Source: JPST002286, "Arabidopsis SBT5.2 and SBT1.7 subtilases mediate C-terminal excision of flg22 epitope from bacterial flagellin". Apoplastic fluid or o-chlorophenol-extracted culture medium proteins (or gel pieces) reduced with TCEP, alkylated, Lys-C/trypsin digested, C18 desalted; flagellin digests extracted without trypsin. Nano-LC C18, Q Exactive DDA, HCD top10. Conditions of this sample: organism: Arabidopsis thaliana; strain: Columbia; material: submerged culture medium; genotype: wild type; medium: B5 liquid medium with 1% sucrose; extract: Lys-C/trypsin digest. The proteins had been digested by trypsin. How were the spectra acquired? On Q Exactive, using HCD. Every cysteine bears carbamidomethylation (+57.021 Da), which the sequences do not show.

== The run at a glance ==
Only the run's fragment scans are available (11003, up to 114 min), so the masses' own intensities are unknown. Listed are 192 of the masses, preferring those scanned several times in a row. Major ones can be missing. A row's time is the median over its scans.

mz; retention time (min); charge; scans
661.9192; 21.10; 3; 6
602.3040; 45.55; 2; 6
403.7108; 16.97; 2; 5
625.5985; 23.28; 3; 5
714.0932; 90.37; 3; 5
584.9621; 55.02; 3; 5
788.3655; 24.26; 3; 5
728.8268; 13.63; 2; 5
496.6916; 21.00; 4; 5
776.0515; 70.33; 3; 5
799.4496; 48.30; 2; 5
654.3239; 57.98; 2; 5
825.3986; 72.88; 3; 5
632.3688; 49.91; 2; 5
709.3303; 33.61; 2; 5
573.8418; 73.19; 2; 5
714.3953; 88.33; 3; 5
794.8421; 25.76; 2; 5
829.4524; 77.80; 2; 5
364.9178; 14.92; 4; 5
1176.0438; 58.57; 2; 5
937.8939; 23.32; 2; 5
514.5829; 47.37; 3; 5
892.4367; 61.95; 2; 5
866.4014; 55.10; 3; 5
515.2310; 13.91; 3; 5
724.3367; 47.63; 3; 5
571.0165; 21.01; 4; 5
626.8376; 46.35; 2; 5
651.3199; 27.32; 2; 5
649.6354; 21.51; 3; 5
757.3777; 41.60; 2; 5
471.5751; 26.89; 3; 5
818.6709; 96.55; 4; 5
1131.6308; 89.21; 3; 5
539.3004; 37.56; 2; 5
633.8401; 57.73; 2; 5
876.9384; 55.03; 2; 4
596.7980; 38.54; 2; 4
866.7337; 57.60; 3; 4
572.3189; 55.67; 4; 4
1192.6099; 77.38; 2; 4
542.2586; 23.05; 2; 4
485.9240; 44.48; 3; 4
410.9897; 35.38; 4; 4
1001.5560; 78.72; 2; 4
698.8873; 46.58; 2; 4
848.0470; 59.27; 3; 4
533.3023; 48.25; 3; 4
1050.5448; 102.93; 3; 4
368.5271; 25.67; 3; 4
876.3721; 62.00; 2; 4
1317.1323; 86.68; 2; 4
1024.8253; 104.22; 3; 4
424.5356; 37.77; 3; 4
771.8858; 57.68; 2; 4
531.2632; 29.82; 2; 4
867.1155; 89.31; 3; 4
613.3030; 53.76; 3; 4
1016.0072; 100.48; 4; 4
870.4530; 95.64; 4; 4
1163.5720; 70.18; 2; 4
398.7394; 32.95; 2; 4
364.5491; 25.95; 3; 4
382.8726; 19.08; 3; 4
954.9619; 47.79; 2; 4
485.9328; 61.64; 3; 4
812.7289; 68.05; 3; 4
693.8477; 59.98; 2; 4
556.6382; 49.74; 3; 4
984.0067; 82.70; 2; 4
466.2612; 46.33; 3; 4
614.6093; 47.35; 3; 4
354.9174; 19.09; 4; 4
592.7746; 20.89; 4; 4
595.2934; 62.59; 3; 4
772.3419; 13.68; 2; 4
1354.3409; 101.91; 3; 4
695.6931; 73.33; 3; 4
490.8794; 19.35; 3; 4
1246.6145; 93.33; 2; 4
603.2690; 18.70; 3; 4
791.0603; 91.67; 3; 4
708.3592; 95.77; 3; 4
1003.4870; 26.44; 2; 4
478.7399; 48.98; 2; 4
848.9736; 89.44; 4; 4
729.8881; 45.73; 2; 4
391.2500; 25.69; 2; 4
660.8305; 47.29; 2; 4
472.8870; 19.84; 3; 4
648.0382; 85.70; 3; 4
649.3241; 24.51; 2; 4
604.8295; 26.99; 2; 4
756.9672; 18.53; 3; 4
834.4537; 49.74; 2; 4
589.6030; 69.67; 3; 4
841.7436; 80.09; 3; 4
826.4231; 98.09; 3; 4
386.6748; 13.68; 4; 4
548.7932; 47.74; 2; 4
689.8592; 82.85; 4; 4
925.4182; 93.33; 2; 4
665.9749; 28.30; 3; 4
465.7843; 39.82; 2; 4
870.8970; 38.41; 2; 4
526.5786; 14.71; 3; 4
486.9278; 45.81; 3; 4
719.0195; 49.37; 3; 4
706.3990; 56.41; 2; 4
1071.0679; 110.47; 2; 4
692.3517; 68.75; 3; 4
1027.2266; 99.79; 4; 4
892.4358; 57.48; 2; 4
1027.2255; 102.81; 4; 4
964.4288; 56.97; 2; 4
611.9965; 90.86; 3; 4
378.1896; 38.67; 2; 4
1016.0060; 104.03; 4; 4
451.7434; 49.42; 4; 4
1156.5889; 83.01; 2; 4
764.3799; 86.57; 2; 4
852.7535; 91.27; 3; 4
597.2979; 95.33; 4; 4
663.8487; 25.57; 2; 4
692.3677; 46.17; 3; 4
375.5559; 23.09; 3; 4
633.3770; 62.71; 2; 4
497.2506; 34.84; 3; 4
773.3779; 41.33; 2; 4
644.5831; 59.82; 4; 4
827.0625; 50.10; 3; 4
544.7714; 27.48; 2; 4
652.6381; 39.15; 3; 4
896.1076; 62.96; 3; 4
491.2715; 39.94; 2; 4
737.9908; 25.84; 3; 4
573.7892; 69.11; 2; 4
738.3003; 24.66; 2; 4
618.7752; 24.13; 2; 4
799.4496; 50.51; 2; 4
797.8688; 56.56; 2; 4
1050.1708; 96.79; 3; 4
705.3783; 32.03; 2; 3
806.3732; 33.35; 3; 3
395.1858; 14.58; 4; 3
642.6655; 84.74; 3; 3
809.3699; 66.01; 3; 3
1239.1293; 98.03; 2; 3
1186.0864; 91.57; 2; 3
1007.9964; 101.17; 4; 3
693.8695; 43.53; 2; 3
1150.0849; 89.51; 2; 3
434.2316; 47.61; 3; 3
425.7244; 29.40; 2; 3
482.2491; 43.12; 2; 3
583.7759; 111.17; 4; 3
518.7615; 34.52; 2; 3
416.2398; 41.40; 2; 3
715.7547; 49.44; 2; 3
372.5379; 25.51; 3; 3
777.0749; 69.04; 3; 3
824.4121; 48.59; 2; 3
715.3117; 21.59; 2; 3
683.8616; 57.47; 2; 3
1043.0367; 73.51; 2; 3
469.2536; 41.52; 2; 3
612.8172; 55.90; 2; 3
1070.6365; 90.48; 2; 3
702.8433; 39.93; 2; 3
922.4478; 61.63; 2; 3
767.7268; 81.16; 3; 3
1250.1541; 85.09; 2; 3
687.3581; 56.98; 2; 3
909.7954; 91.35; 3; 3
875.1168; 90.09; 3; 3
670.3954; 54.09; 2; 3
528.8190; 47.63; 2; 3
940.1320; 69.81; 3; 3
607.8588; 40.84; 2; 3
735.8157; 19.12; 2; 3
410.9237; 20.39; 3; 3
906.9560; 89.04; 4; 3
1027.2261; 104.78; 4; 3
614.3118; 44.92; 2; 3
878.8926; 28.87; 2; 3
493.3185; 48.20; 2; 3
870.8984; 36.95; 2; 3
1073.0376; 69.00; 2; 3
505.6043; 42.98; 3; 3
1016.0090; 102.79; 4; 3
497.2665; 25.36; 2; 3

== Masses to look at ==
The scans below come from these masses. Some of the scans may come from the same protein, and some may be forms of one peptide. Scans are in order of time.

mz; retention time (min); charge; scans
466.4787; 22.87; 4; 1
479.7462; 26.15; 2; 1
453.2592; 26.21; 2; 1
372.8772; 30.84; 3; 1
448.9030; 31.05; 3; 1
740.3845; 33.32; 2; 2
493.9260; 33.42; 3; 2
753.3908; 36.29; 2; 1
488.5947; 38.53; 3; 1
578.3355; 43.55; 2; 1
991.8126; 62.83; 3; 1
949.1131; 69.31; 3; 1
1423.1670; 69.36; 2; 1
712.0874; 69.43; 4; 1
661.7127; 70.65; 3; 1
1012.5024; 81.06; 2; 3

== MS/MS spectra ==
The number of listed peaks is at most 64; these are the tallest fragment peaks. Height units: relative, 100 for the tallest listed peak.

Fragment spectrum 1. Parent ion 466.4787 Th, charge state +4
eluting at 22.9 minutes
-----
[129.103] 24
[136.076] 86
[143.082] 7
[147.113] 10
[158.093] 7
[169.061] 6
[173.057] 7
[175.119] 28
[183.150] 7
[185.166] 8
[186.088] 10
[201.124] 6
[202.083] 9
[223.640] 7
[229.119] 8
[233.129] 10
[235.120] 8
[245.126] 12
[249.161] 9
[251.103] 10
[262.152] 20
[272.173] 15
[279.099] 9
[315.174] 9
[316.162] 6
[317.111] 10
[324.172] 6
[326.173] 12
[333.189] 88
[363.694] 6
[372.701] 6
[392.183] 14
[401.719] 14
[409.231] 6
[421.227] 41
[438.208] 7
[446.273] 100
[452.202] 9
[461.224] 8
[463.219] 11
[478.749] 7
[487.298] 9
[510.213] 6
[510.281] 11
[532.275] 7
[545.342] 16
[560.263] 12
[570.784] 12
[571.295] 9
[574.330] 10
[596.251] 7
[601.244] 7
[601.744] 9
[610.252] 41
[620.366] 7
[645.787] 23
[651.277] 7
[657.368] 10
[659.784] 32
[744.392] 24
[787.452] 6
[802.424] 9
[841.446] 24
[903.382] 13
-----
Marked peaks: 175.119 (y1); 272.173 (y2); 409.231 (y3); 510.281 (y4); 324.172 (y5^2); 744.392 (y6); 372.701 (y6^2); 841.446 (y7); 421.227 (y7^2); 570.784 (y10^2); 438.208 (y15^4); 229.119 (b2); 392.183 (b3); 463.219 (b4); 158.093 (y1-NH3); 363.694 (y6-H2O^2); 201.124 (a2); 136.076 (imm Y)
Peptide: IDYAPYGQNPPHTHPR
Posterior probability: 99%
Protein: Germin-like protein subfamily 1 member 13 (GLP6, P92997, Arabidopsis thaliana) (or a close relative)
Probable co-eluting peptide: SNDPHGLHCSGGVVLASR, 4+, precursor 466.48. Ions: 202.083 (b2); 262.152 (y2); 317.111 (b3); 333.189 (y3); 446.273 (y4); 545.342 (y5)

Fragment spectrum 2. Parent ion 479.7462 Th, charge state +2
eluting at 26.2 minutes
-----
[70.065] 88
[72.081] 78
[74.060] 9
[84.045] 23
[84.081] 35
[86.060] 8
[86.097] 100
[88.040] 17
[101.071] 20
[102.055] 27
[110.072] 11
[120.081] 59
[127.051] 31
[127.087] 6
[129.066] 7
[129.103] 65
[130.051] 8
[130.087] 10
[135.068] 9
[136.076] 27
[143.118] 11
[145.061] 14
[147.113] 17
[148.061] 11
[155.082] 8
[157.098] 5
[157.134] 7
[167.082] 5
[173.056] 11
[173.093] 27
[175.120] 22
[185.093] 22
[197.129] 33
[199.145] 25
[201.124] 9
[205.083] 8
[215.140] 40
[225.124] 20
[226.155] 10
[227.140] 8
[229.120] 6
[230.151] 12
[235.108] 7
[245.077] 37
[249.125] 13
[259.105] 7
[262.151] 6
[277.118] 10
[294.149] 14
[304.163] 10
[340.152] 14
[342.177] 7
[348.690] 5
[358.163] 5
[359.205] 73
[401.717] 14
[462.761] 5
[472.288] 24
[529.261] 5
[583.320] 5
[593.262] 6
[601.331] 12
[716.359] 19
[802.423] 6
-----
Marked peaks: 175.120 (y1); 262.151 (y2); 359.205 (y3); 472.288 (y4); 601.331 (y5); 716.359 (y6); 358.163 (b3); 342.177 (y3-NH3); 583.320 (y5-H2O); 225.124 (b2-H2O); 340.152 (b3-H2O); 102.055 (a1); 215.140 (a2); 70.065 (imm P); 84.045 (imm E-H2O); 86.097 (imm L/I); 88.040 (imm D)
Peptide: ELDELPSR
Posterior probability: 99%
Protein: Glutamate decarboxylase 1 (GAD1, Q42521, Arabidopsis thaliana)

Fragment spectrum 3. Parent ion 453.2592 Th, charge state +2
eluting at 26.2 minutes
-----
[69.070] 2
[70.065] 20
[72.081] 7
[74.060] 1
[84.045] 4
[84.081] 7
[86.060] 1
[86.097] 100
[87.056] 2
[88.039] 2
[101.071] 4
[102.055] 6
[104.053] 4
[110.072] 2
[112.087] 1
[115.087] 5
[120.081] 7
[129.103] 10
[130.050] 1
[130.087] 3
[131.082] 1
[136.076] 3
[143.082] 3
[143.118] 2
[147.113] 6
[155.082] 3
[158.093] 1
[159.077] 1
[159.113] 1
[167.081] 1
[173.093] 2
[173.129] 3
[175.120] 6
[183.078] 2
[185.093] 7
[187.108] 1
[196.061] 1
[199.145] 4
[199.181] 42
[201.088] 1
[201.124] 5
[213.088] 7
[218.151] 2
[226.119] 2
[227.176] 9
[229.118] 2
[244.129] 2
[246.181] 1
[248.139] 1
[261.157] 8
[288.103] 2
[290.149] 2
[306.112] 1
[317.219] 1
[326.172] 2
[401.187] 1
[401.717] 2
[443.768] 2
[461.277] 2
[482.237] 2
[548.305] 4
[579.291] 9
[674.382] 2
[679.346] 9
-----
Marked peaks: 147.113 (y1); 261.157 (y2); 461.277 (y4); 548.305 (y5); 679.346 (y6); 227.176 (b2); 129.103 (y1-H2O); 130.087 (y1-NH3); 244.129 (y2-NH3); 199.181 (a2); 173.129 (int SI-CO); 201.124 (int SI); 288.103 (int MSS-H2O); 306.112 (int MSS); 84.081 (imm K-NH3); 86.097 (imm L/I); 87.056 (imm N); 104.053 (imm M)
Peptide: LIMSSINK
Posterior probability: 99%
Protein: Glutamate decarboxylase 1 (GAD1, Q42521, Arabidopsis thaliana)

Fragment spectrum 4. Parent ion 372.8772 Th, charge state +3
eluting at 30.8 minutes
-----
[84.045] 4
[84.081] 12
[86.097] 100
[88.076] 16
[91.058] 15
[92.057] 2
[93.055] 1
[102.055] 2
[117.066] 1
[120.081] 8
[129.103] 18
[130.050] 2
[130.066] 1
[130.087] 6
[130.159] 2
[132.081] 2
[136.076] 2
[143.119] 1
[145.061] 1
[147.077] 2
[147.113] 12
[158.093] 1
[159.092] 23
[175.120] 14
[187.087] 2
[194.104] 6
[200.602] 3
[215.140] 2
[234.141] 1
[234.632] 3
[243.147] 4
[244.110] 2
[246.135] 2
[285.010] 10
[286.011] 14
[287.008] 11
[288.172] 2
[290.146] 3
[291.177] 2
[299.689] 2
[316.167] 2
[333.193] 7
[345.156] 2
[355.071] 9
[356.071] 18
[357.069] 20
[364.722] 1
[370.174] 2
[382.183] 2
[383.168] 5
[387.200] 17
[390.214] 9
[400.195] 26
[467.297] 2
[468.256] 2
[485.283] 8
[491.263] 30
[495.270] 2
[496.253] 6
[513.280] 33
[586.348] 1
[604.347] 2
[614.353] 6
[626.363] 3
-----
Marked peaks: 147.113 (y1); 333.193 (y2); 390.214 (y3); 491.263 (y4); 246.135 (y4^2); 604.347 (y5); 400.195 (b3); 200.602 (b3^2); 513.280 (b4); 626.363 (b5); 129.103 (y1-H2O); 130.087 (y1-NH3); 316.167 (y2-NH3); 382.183 (b3-H2O); 383.168 (b3-NH3); 495.270 (b4-H2O); 496.253 (b4-NH3); 485.283 (a4); 215.140 (int IT); 244.110 (int GW); 345.156 (int TGW); 84.045 (imm Q-NH3); 84.081 (imm K-NH3); 86.097 (imm L/I); 159.092 (imm W)
Peptide: QRDIITGWK
Posterior probability: 99%
Protein: Glutamate decarboxylase 1 (GAD1, Q42521, Arabidopsis thaliana)

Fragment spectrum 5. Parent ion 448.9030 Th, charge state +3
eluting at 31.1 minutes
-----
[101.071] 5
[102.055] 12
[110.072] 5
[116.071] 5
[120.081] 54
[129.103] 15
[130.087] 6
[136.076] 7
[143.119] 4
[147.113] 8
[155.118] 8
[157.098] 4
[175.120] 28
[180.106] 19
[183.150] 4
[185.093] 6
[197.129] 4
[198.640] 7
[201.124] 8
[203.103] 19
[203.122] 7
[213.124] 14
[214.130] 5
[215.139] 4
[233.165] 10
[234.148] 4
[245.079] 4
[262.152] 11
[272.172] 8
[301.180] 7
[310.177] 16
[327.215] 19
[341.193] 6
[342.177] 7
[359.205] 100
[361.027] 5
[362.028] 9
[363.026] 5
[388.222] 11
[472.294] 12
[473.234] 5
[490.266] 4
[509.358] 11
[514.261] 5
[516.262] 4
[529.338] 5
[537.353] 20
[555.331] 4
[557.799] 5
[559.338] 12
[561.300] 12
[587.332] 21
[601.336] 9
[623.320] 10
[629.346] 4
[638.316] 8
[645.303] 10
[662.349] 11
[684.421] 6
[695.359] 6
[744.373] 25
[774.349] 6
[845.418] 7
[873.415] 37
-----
Compared with scan 2, the neutral mass is about 386.21 Da heavier. Shared peaks include scan 2's y1, y2, y3, y4 and y5. Shifted by that mass: scan 2's b3 to 744.373 (b6 here).
Marked peaks: 175.120 (y1); 262.152 (y2); 359.205 (y3); 180.106 (y3^2); 472.294 (y4); 601.336 (y5); 557.799 (y9^2); 623.320 (y10^2); 516.262 (b4); 629.346 (b5); 744.373 (b6); 873.415 (b7); 341.193 (y3-H2O); 342.177 (y3-NH3); 203.122 (a2); 845.418 (a7); 514.261 (int RELD); 102.055 (imm E)
Peptide: VMRELDELPSR
Posterior probability: 99%
Protein: Glutamate decarboxylase 1 (GAD1, Q42521, Arabidopsis thaliana)

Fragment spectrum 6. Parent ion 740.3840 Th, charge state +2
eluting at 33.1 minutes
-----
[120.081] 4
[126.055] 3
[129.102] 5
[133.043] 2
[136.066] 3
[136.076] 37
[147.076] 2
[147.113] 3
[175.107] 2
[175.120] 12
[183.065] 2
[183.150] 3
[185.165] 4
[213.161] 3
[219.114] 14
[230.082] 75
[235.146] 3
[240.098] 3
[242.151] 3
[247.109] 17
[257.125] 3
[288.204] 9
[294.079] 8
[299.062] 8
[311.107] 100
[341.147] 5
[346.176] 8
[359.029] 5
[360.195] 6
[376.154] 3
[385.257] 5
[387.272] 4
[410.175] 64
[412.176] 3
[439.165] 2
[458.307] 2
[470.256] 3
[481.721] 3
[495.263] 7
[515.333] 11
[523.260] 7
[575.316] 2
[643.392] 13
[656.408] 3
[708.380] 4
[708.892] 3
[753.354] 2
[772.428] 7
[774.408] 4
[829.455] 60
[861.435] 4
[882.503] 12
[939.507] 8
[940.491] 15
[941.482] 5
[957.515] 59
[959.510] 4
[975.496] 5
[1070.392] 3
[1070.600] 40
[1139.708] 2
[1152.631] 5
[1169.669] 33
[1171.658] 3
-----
Marked peaks: 175.120 (y1); 288.204 (y2); 387.272 (y3); 458.307 (y4); 515.333 (y5); 643.392 (y6); 772.428 (y7); 829.455 (y8); 957.515 (y9); 1070.600 (y10); 1169.669 (y11); 311.107 (b2); 410.175 (b3); 523.260 (b4); 939.507 (y9-H2O); 940.491 (y9-NH3); 470.256 (y9-H2O^2); 1152.631 (y11-NH3); 247.109 (b2-CH4SO); 346.176 (b3-CH4SO); 495.263 (a4); 185.165 (int VI-CO); 213.161 (int VI); 242.151 (int IQ); 257.125 (int QGA); 360.195 (int M(ox)VI); 136.076 (imm Y)
Peptide: YM(ox)VIQGEQGAVIR
Posterior probability: 99%
Protein: Profilin-1 (PRF1, Q42449, Arabidopsis thaliana)

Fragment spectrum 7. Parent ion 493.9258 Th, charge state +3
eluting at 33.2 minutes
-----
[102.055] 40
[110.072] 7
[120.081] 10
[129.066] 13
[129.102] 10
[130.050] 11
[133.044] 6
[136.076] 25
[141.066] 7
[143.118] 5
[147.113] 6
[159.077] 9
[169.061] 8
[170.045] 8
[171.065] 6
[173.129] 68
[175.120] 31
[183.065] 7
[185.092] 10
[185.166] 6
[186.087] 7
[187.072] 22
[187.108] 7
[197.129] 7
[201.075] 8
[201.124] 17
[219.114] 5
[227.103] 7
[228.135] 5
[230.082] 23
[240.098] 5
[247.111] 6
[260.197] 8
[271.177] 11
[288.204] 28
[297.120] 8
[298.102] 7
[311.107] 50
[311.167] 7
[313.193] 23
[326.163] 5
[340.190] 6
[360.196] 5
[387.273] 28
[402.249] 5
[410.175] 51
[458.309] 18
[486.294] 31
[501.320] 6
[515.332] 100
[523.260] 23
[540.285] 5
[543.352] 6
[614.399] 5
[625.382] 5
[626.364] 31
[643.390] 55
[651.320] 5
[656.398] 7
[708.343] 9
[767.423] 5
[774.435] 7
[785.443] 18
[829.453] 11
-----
The same neutral mass as scan 6, at another charge and at about the same time. Recurring here: scan 6's b4, y1, y2, y3, y4, y5, y6 and y8.
Marked peaks: 175.120 (y1); 288.204 (y2); 387.273 (y3); 458.309 (y4); 515.332 (y5); 643.390 (y6); 829.453 (y8); 311.107 (b2); 410.175 (b3); 523.260 (b4); 651.320 (b5); 708.343 (b6); 271.177 (y2-NH3); 626.364 (y6-NH3); 247.111 (b2-CH4SO); 129.066 (int GA); 159.077 (int GE-CO); 169.061 (int GE-H2O); 186.087 (int QG); 187.072 (int GE); 228.135 (int GAV); 360.196 (int M(ox)VI); 102.055 (imm E); 136.076 (imm Y)
Peptide: YM(ox)VIQGEQGAVIR
Posterior probability: 99%
Protein: Profilin-1 (PRF1, Q42449, Arabidopsis thaliana)

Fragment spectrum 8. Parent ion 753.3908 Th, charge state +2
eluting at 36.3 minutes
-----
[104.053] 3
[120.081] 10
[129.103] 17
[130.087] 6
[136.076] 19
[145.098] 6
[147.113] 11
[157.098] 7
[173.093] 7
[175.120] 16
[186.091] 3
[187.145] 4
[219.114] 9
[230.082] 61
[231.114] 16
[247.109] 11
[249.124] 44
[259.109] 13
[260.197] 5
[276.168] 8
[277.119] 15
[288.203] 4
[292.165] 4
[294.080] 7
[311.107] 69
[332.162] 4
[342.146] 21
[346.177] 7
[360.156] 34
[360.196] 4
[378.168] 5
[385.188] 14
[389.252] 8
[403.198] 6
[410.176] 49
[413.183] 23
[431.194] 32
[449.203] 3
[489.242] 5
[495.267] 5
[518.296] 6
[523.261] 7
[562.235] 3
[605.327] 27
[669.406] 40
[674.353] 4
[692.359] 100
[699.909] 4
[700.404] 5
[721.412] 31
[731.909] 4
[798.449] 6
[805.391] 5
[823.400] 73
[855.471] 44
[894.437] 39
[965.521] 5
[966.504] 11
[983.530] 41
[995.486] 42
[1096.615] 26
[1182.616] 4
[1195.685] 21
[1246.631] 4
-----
Marked peaks: 175.120 (y1); 288.203 (y2); 669.406 (y6); 798.449 (y7); 855.471 (y8); 983.530 (y9); 1096.615 (y10); 1195.685 (y11); 311.107 (b2); 410.176 (b3); 523.261 (b4); 965.521 (y9-H2O); 966.504 (y9-NH3); 247.109 (b2-CH4SO); 346.177 (b3-CH4SO); 495.267 (a4); 360.196 (int M(ox)VI); 104.053 (imm M); 136.076 (imm Y)
Peptide: YM(ox)VIQGEPNAVIR
Posterior probability: 99%
Protein: a variant or close relative of Profilin-1 (PRF1, Q42449, Arabidopsis thaliana)

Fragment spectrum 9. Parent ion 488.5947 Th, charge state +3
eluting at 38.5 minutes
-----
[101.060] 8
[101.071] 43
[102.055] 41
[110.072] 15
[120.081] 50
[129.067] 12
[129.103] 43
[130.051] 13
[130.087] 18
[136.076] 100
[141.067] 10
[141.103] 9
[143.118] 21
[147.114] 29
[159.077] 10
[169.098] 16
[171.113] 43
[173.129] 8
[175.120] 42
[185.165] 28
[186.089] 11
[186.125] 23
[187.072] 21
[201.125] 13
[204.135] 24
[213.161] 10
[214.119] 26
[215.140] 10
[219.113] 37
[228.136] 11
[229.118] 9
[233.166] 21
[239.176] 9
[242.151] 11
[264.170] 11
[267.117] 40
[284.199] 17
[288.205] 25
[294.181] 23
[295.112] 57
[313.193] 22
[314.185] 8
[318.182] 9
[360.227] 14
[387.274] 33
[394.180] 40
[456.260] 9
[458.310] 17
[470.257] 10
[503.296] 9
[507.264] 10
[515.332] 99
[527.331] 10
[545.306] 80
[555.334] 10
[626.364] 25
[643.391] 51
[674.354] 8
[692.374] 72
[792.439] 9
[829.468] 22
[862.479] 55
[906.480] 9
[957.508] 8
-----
Compared with scan 6, the neutral mass is about 15.99 Da lighter. Shared peaks include that scan's y1, y2, y3, y4, y5, y6 and y9. Shifted by that mass: scan 6's b2 to 295.112, b3 to 394.180, b4 to 507.264.
Marked peaks: 175.120 (y1); 288.205 (y2); 387.274 (y3); 458.310 (y4); 515.332 (y5); 643.391 (y6); 957.508 (y9); 295.112 (b2); 394.180 (b3); 507.264 (b4); 626.364 (y6-NH3); 470.257 (y9-H2O^2); 267.117 (a2); 228.136 (int GAV); 284.199 (int AVI); 101.071 (imm Q); 102.055 (imm E); 136.076 (imm Y)
Peptide: YMVIQGEQGAVIR
Posterior probability: 99%
Protein: Profilin-1 (PRF1, Q42449, Arabidopsis thaliana)

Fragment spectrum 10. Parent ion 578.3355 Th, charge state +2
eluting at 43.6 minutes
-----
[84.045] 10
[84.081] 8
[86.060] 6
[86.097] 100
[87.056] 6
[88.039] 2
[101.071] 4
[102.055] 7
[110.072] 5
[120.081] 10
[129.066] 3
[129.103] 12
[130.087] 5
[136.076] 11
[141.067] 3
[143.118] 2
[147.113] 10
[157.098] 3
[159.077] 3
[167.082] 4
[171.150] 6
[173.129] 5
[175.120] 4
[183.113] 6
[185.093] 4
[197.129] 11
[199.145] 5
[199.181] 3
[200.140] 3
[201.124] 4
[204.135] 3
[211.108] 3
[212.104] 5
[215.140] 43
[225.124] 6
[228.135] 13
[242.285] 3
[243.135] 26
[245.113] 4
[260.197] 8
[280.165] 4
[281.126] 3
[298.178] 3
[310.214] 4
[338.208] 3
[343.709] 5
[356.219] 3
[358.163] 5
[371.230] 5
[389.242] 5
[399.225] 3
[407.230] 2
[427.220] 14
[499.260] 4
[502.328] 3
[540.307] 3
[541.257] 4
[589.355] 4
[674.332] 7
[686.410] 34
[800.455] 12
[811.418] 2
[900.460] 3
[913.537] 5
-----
Marked peaks: 147.113 (y1); 260.197 (y2); 389.242 (y3); 502.328 (y4); 589.355 (y5); 686.410 (y6); 343.709 (y6^2); 800.455 (y7); 913.537 (y8); 243.135 (b2); 356.219 (b3); 129.103 (y1-H2O); 130.087 (y1-NH3); 371.230 (y3-H2O); 225.124 (b2-H2O); 338.208 (b3-H2O); 102.055 (a1); 215.140 (a2); 157.098 (int PS-CO); 167.082 (int PS-H2O); 173.129 (int SI-CO); 183.113 (int SI-H2O); 185.093 (int PS); 200.140 (int IN-CO); 201.124 (int SI); 212.104 (int NP); 228.135 (int IN); 280.165 (int PSI-H2O); 298.178 (int PSI); 427.220 (int PSIE); 540.307 (int PSIEI); 84.045 (imm E-H2O); 84.081 (imm K-NH3); 86.097 (imm L/I); 87.056 (imm N)
Peptide: ELINPSIEIK
Posterior probability: 99%
Protein: UDP-glucuronic acid decarboxylase 3 (UXS3, Q9FIE8, Arabidopsis thaliana) (or a close relative)

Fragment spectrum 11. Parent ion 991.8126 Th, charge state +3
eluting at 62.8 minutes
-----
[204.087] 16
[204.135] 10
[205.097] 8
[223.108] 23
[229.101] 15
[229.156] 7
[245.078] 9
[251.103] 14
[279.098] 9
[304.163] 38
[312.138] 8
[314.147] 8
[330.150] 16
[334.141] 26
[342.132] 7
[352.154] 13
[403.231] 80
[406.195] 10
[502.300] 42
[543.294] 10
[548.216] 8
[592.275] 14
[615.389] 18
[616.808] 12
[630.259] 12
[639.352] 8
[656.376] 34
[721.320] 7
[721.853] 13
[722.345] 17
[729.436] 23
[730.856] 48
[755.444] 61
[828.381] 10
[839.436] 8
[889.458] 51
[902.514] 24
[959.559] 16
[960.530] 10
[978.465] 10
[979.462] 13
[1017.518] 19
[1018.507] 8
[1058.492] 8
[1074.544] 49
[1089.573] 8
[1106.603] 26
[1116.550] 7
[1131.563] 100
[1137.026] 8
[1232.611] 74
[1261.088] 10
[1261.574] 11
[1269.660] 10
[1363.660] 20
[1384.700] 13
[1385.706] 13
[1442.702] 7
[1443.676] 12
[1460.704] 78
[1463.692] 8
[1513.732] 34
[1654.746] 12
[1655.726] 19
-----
Marked peaks: 304.163 (y2); 403.231 (y3); 502.300 (y4); 615.389 (y5); 889.458 (y7); 1017.518 (y8); 1074.544 (y9); 1131.563 (y10); 1232.611 (y11); 616.808 (y11^2); 1363.660 (y12); 1460.704 (y13); 730.856 (y13^2); 543.294 (b5); 656.376 (b6); 755.444 (b7); 902.514 (b8); 1106.603 (b10); 1269.660 (b11); 1384.700 (b12); 1513.732 (b13); 1442.702 (y13-H2O); 1443.676 (y13-NH3); 721.853 (y13-H2O^2); 722.345 (y13-NH3^2); 639.352 (b6-NH3); 1089.573 (b10-NH3); 205.097 (int FG); 229.101 (int PM); 245.078 (int DE); 279.098 (int YD); 312.138 (int PMT-H2O); 314.147 (int NQA); 330.150 (int PMT); 342.132 (int DEP); 1385.706 (b12 isotope)
Peptide: KTNQALVFGFYDEPMTGGQCNLVVER
Posterior probability: 99%
Protein: Profilin-1 (PRF1, Q42449, Arabidopsis thaliana)
Probable co-eluting peptide: SYTVTFTVDSSKPSGSNSFGSIEWSDGK, 3+, precursor 990.80. Ions: 204.135 (y2); 251.103 (b2); 352.154 (b3); 406.195 (y4); 592.275 (y5); 721.320 (y6); 1654.746 (y16)

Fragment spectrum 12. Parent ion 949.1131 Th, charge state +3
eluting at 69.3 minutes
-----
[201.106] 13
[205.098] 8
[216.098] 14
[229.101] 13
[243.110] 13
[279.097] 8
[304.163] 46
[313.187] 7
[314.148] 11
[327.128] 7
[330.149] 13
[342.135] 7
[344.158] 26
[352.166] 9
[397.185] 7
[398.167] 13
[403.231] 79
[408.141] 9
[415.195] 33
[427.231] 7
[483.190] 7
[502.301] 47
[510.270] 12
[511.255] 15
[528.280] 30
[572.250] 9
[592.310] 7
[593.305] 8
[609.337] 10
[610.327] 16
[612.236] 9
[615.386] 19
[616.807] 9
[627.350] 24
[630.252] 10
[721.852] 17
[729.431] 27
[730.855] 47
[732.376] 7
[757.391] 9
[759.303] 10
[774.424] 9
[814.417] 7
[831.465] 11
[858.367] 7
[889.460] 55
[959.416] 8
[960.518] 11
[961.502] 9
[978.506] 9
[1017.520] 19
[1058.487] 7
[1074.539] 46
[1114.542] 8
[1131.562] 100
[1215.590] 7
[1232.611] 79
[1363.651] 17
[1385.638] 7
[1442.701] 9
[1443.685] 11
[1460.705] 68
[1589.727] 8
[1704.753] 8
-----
Relative to scan 11, this peptide measures about 128.10 Da lighter. Recurring here: scan 11's y8, y9, y10, y11, y11^2, y12, y13 and y13^2. Shifted by that mass: scan 11's b5 to 415.195 (b4 here), b6 to 528.280 (b5 here), b7 to 627.350 (b6 here), b8 to 774.424 (b7 here), b10 to 978.506 (b9 here).
Marked peaks: 304.163 (y2); 403.231 (y3); 502.301 (y4); 615.386 (y5); 729.431 (y6); 889.460 (y7); 1017.520 (y8); 1074.539 (y9); 1131.562 (y10); 1232.611 (y11); 616.807 (y11^2); 1363.651 (y12); 1460.705 (y13); 730.855 (y13^2); 216.098 (b2); 344.158 (b3); 415.195 (b4); 528.280 (b5); 627.350 (b6); 774.424 (b7); 978.506 (b9); 1385.638 (b12); 1114.542 (y10-NH3); 1215.590 (y11-NH3); 1442.701 (y13-H2O); 1443.685 (y13-NH3); 721.852 (y13-H2O^2); 327.128 (b3-NH3); 397.185 (b4-H2O); 398.167 (b4-NH3); 510.270 (b5-H2O); 511.255 (b5-NH3); 609.337 (b6-H2O); 610.327 (b6-NH3); 757.391 (b7-NH3); 814.417 (b8-NH3); 201.106 (int PM-CO); 205.098 (int FG); 229.101 (int PM); 243.110 (int NQ); 279.097 (int YD); 313.187 (int QAL); 314.148 (int NQA); 330.149 (int PMT); 352.166 (int FGF); 408.141 (int YDE); 427.231 (int NQAL); 483.190 (int GFYD); 572.250 (int PMTGGQ)
Peptide: TNQALVFGFYDEPMTGGQCNLVVER
Posterior probability: 99%
Protein: Profilin-1 (PRF1, Q42449, Arabidopsis thaliana)

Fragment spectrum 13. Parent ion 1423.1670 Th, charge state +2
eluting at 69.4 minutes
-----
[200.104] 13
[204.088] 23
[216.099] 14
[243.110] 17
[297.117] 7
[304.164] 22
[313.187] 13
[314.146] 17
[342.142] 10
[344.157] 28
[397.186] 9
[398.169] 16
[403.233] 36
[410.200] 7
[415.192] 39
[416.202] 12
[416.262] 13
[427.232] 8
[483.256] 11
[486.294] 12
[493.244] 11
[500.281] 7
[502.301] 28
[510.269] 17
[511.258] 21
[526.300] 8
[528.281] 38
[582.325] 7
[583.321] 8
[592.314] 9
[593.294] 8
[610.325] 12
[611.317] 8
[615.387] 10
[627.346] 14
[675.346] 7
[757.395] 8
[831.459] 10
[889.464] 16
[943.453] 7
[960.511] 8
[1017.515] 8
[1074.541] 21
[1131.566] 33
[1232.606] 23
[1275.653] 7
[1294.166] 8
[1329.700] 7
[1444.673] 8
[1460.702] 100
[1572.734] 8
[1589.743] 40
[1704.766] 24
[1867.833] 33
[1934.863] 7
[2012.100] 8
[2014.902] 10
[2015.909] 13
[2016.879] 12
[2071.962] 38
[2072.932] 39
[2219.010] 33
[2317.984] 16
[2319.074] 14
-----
Same neutral mass as scan 12, at another charge and at about the same time. Recurring here: that scan's y4, y5, y7, y8, y9, y10, y11 and y13.
Marked peaks: 304.164 (y2); 403.233 (y3); 502.301 (y4); 615.387 (y5); 889.464 (y7); 1017.515 (y8); 1074.541 (y9); 1131.566 (y10); 1232.606 (y11); 1460.702 (y13); 1589.743 (y14); 1704.766 (y15); 1867.833 (y16); 2014.902 (y17); 2071.962 (y18); 2219.010 (y19); 216.099 (b2); 344.157 (b3); 415.192 (b4); 528.281 (b5); 627.346 (b6); 1572.734 (y14-NH3); 397.186 (b4-H2O); 398.169 (b4-NH3); 510.269 (b5-H2O); 511.258 (b5-NH3); 610.325 (b6-NH3); 757.395 (b7-NH3); 960.511 (b9-H2O); 200.104 (int QA); 243.110 (int NQ); 313.187 (int QAL); 314.146 (int NQA); 427.232 (int NQAL); 2015.909 (y17 isotope)
Peptide: TNQALVFGFYDEPMTGGQCNLVVER
Posterior probability: 99%
Protein: Profilin-1 (PRF1, Q42449, Arabidopsis thaliana)

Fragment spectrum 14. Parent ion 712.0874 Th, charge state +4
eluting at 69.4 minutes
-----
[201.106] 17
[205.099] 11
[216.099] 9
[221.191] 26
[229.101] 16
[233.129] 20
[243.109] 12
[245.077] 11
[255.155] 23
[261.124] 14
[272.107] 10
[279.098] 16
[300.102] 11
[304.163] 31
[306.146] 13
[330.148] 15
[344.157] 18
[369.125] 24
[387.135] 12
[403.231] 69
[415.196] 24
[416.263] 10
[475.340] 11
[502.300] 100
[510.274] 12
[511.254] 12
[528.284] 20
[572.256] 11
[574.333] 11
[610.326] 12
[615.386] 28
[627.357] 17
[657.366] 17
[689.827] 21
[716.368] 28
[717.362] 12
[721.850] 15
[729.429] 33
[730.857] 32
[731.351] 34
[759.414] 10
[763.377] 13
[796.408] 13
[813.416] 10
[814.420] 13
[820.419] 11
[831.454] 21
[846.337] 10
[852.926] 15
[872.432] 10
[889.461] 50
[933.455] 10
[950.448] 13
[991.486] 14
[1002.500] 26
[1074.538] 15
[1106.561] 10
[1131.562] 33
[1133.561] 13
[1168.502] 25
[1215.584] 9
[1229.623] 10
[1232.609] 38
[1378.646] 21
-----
Same neutral mass as scan 13, in a different charge state and at about the same time. Shared peaks include that scan's y2, y3, y4, y5, y7, y9, y10 and y11.
Marked peaks: 304.163 (y2); 403.231 (y3); 502.300 (y4); 615.386 (y5); 729.429 (y6); 889.461 (y7); 1074.538 (y9); 1131.562 (y10); 1232.609 (y11); 730.857 (y13^2); 216.099 (b2); 344.157 (b3); 415.196 (b4); 528.284 (b5); 872.432 (y7-NH3); 1215.584 (y11-NH3); 721.850 (y13-H2O^2); 510.274 (b5-H2O); 511.254 (b5-NH3); 610.326 (b6-NH3); 814.420 (b8-NH3); 201.106 (int PM-CO); 205.099 (int FG); 229.101 (int PM); 243.109 (int NQ); 245.077 (int DE); 279.098 (int YD); 330.148 (int PMT); 572.256 (int PMTGGQ)
Peptide: TNQALVFGFYDEPMTGGQCNLVVER
Posterior probability: 99%
Protein: Profilin-1 (PRF1, Q42449, Arabidopsis thaliana)

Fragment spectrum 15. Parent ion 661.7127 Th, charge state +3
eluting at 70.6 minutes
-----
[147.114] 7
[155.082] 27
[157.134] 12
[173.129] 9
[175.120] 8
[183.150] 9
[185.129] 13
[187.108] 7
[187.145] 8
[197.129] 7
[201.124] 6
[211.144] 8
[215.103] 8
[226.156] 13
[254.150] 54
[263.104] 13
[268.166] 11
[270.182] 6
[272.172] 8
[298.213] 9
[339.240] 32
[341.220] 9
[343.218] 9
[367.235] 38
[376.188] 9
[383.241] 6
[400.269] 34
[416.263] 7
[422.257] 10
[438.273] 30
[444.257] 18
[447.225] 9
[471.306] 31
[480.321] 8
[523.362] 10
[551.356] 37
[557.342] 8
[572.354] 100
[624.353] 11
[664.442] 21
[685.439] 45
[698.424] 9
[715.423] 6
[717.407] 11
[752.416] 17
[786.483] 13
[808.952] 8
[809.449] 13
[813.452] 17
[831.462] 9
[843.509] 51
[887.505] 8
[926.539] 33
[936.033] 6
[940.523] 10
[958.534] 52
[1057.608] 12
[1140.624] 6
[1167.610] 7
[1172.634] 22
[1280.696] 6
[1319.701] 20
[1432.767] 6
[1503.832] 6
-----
Marked peaks: 147.114 (y1); 400.269 (y3); 471.306 (y4); 572.354 (y5); 685.439 (y6); 343.218 (y6^2); 786.483 (y7); 843.509 (y8); 422.257 (y8^2); 958.534 (y9); 1057.608 (y10); 1172.634 (y11); 1319.701 (y12); 1503.832 (y14); 752.416 (y14^2); 808.952 (y15^2); 211.144 (b2); 268.166 (b3); 367.235 (b4); 480.321 (b5); 551.356 (b6); 664.442 (b7); 926.539 (b9); 1140.624 (b11); 383.241 (y3-NH3); 940.523 (y9-H2O); 1280.696 (b13-H2O); 183.150 (a2); 339.240 (a4); 523.362 (a6); 155.082 (int PG); 157.134 (int IA-CO); 185.129 (int IA); 187.108 (int DV-CO); 215.103 (int DV); 254.150 (int PGV); 263.104 (int FD); 270.182 (int GVI); 298.213 (int IAL); 341.220 (int GVIA); 376.188 (int LFD); 438.273 (int PGVIA); 447.225 (int ALFD); 809.449 (y15^2 isotope)
Peptide: IPGVIALFDVDGTLTAPRK
Posterior probability: 99%
Protein: Phosphomannomutase (PMM, O80840, Arabidopsis thaliana)

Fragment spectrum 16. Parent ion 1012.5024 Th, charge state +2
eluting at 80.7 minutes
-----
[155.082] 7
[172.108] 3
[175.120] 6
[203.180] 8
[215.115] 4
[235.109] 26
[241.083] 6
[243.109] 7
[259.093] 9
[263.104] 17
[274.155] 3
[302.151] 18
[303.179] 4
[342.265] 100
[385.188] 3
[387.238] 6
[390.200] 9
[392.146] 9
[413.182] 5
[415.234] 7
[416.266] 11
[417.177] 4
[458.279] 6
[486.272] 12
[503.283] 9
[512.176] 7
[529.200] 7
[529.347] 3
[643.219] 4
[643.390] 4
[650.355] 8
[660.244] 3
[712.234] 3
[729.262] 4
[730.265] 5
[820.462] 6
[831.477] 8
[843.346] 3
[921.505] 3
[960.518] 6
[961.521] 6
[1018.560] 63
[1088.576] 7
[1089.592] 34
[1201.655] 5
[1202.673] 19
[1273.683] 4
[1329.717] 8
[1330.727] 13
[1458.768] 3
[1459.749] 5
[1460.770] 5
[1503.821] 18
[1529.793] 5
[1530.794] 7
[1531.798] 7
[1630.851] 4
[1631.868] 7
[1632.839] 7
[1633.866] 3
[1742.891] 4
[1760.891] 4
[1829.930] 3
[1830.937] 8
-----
Marked peaks: 390.200 (y4); 503.283 (y5); 650.355 (y6); 820.462 (y8); 921.505 (y9); 1018.560 (y10); 1089.592 (y11); 1202.673 (y12); 1503.821 (y15); 263.104 (b2); 392.146 (b3); 235.109 (a2); 302.151 (int PGF); 415.234 (int PGFL); 486.272 (int PGFLA)
Peptide: DFEEPGFLAPTGLFLGGEK
Posterior probability: 99%
Protein: Profilin-1 (PRF1, Q42449, Arabidopsis thaliana)

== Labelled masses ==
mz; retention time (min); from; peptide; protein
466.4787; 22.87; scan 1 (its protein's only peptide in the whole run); IDYAPYGQNPPHTHPR; GLP6 (or a close relative) (rests on one peptide)
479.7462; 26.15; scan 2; ELDELPSR; GAD1
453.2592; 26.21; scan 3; LIMSSINK; GAD1
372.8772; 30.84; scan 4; QRDIITGWK; GAD1
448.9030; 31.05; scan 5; VMRELDELPSR; GAD1
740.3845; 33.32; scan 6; YM(ox)VIQGEQGAVIR; PRF1
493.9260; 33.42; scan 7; YM(ox)VIQGEQGAVIR; PRF1
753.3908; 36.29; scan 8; YM(ox)VIQGEPNAVIR; a variant or close relative of PRF1
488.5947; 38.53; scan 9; YMVIQGEQGAVIR; PRF1
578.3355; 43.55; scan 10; ELINPSIEIK; UXS3 (or a close relative)
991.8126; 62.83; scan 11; KTNQALVFGFYDEPMTGGQCNLVVER; PRF1
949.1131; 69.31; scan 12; TNQALVFGFYDEPMTGGQCNLVVER; PRF1
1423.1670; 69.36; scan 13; TNQALVFGFYDEPMTGGQCNLVVER; PRF1
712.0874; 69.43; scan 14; TNQALVFGFYDEPMTGGQCNLVVER; PRF1
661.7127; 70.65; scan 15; IPGVIALFDVDGTLTAPRK; PMM
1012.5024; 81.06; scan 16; DFEEPGFLAPTGLFLGGEK; PRF1

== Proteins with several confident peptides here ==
- Scans 2, 3, 4 and 5: 4 peptides of Glutamate decarboxylase 1 (GAD1, Q42521, Arabidopsis thaliana). These scans cover residues 75-82, 440-450 and 481-489 of its 502 residues.
- Scans 6, 7, 8, 9, 11, 12, 13, 14 and 16: 5 peptides of Profilin-1 (PRF1, Q42449, Arabidopsis thaliana) or of its close relatives.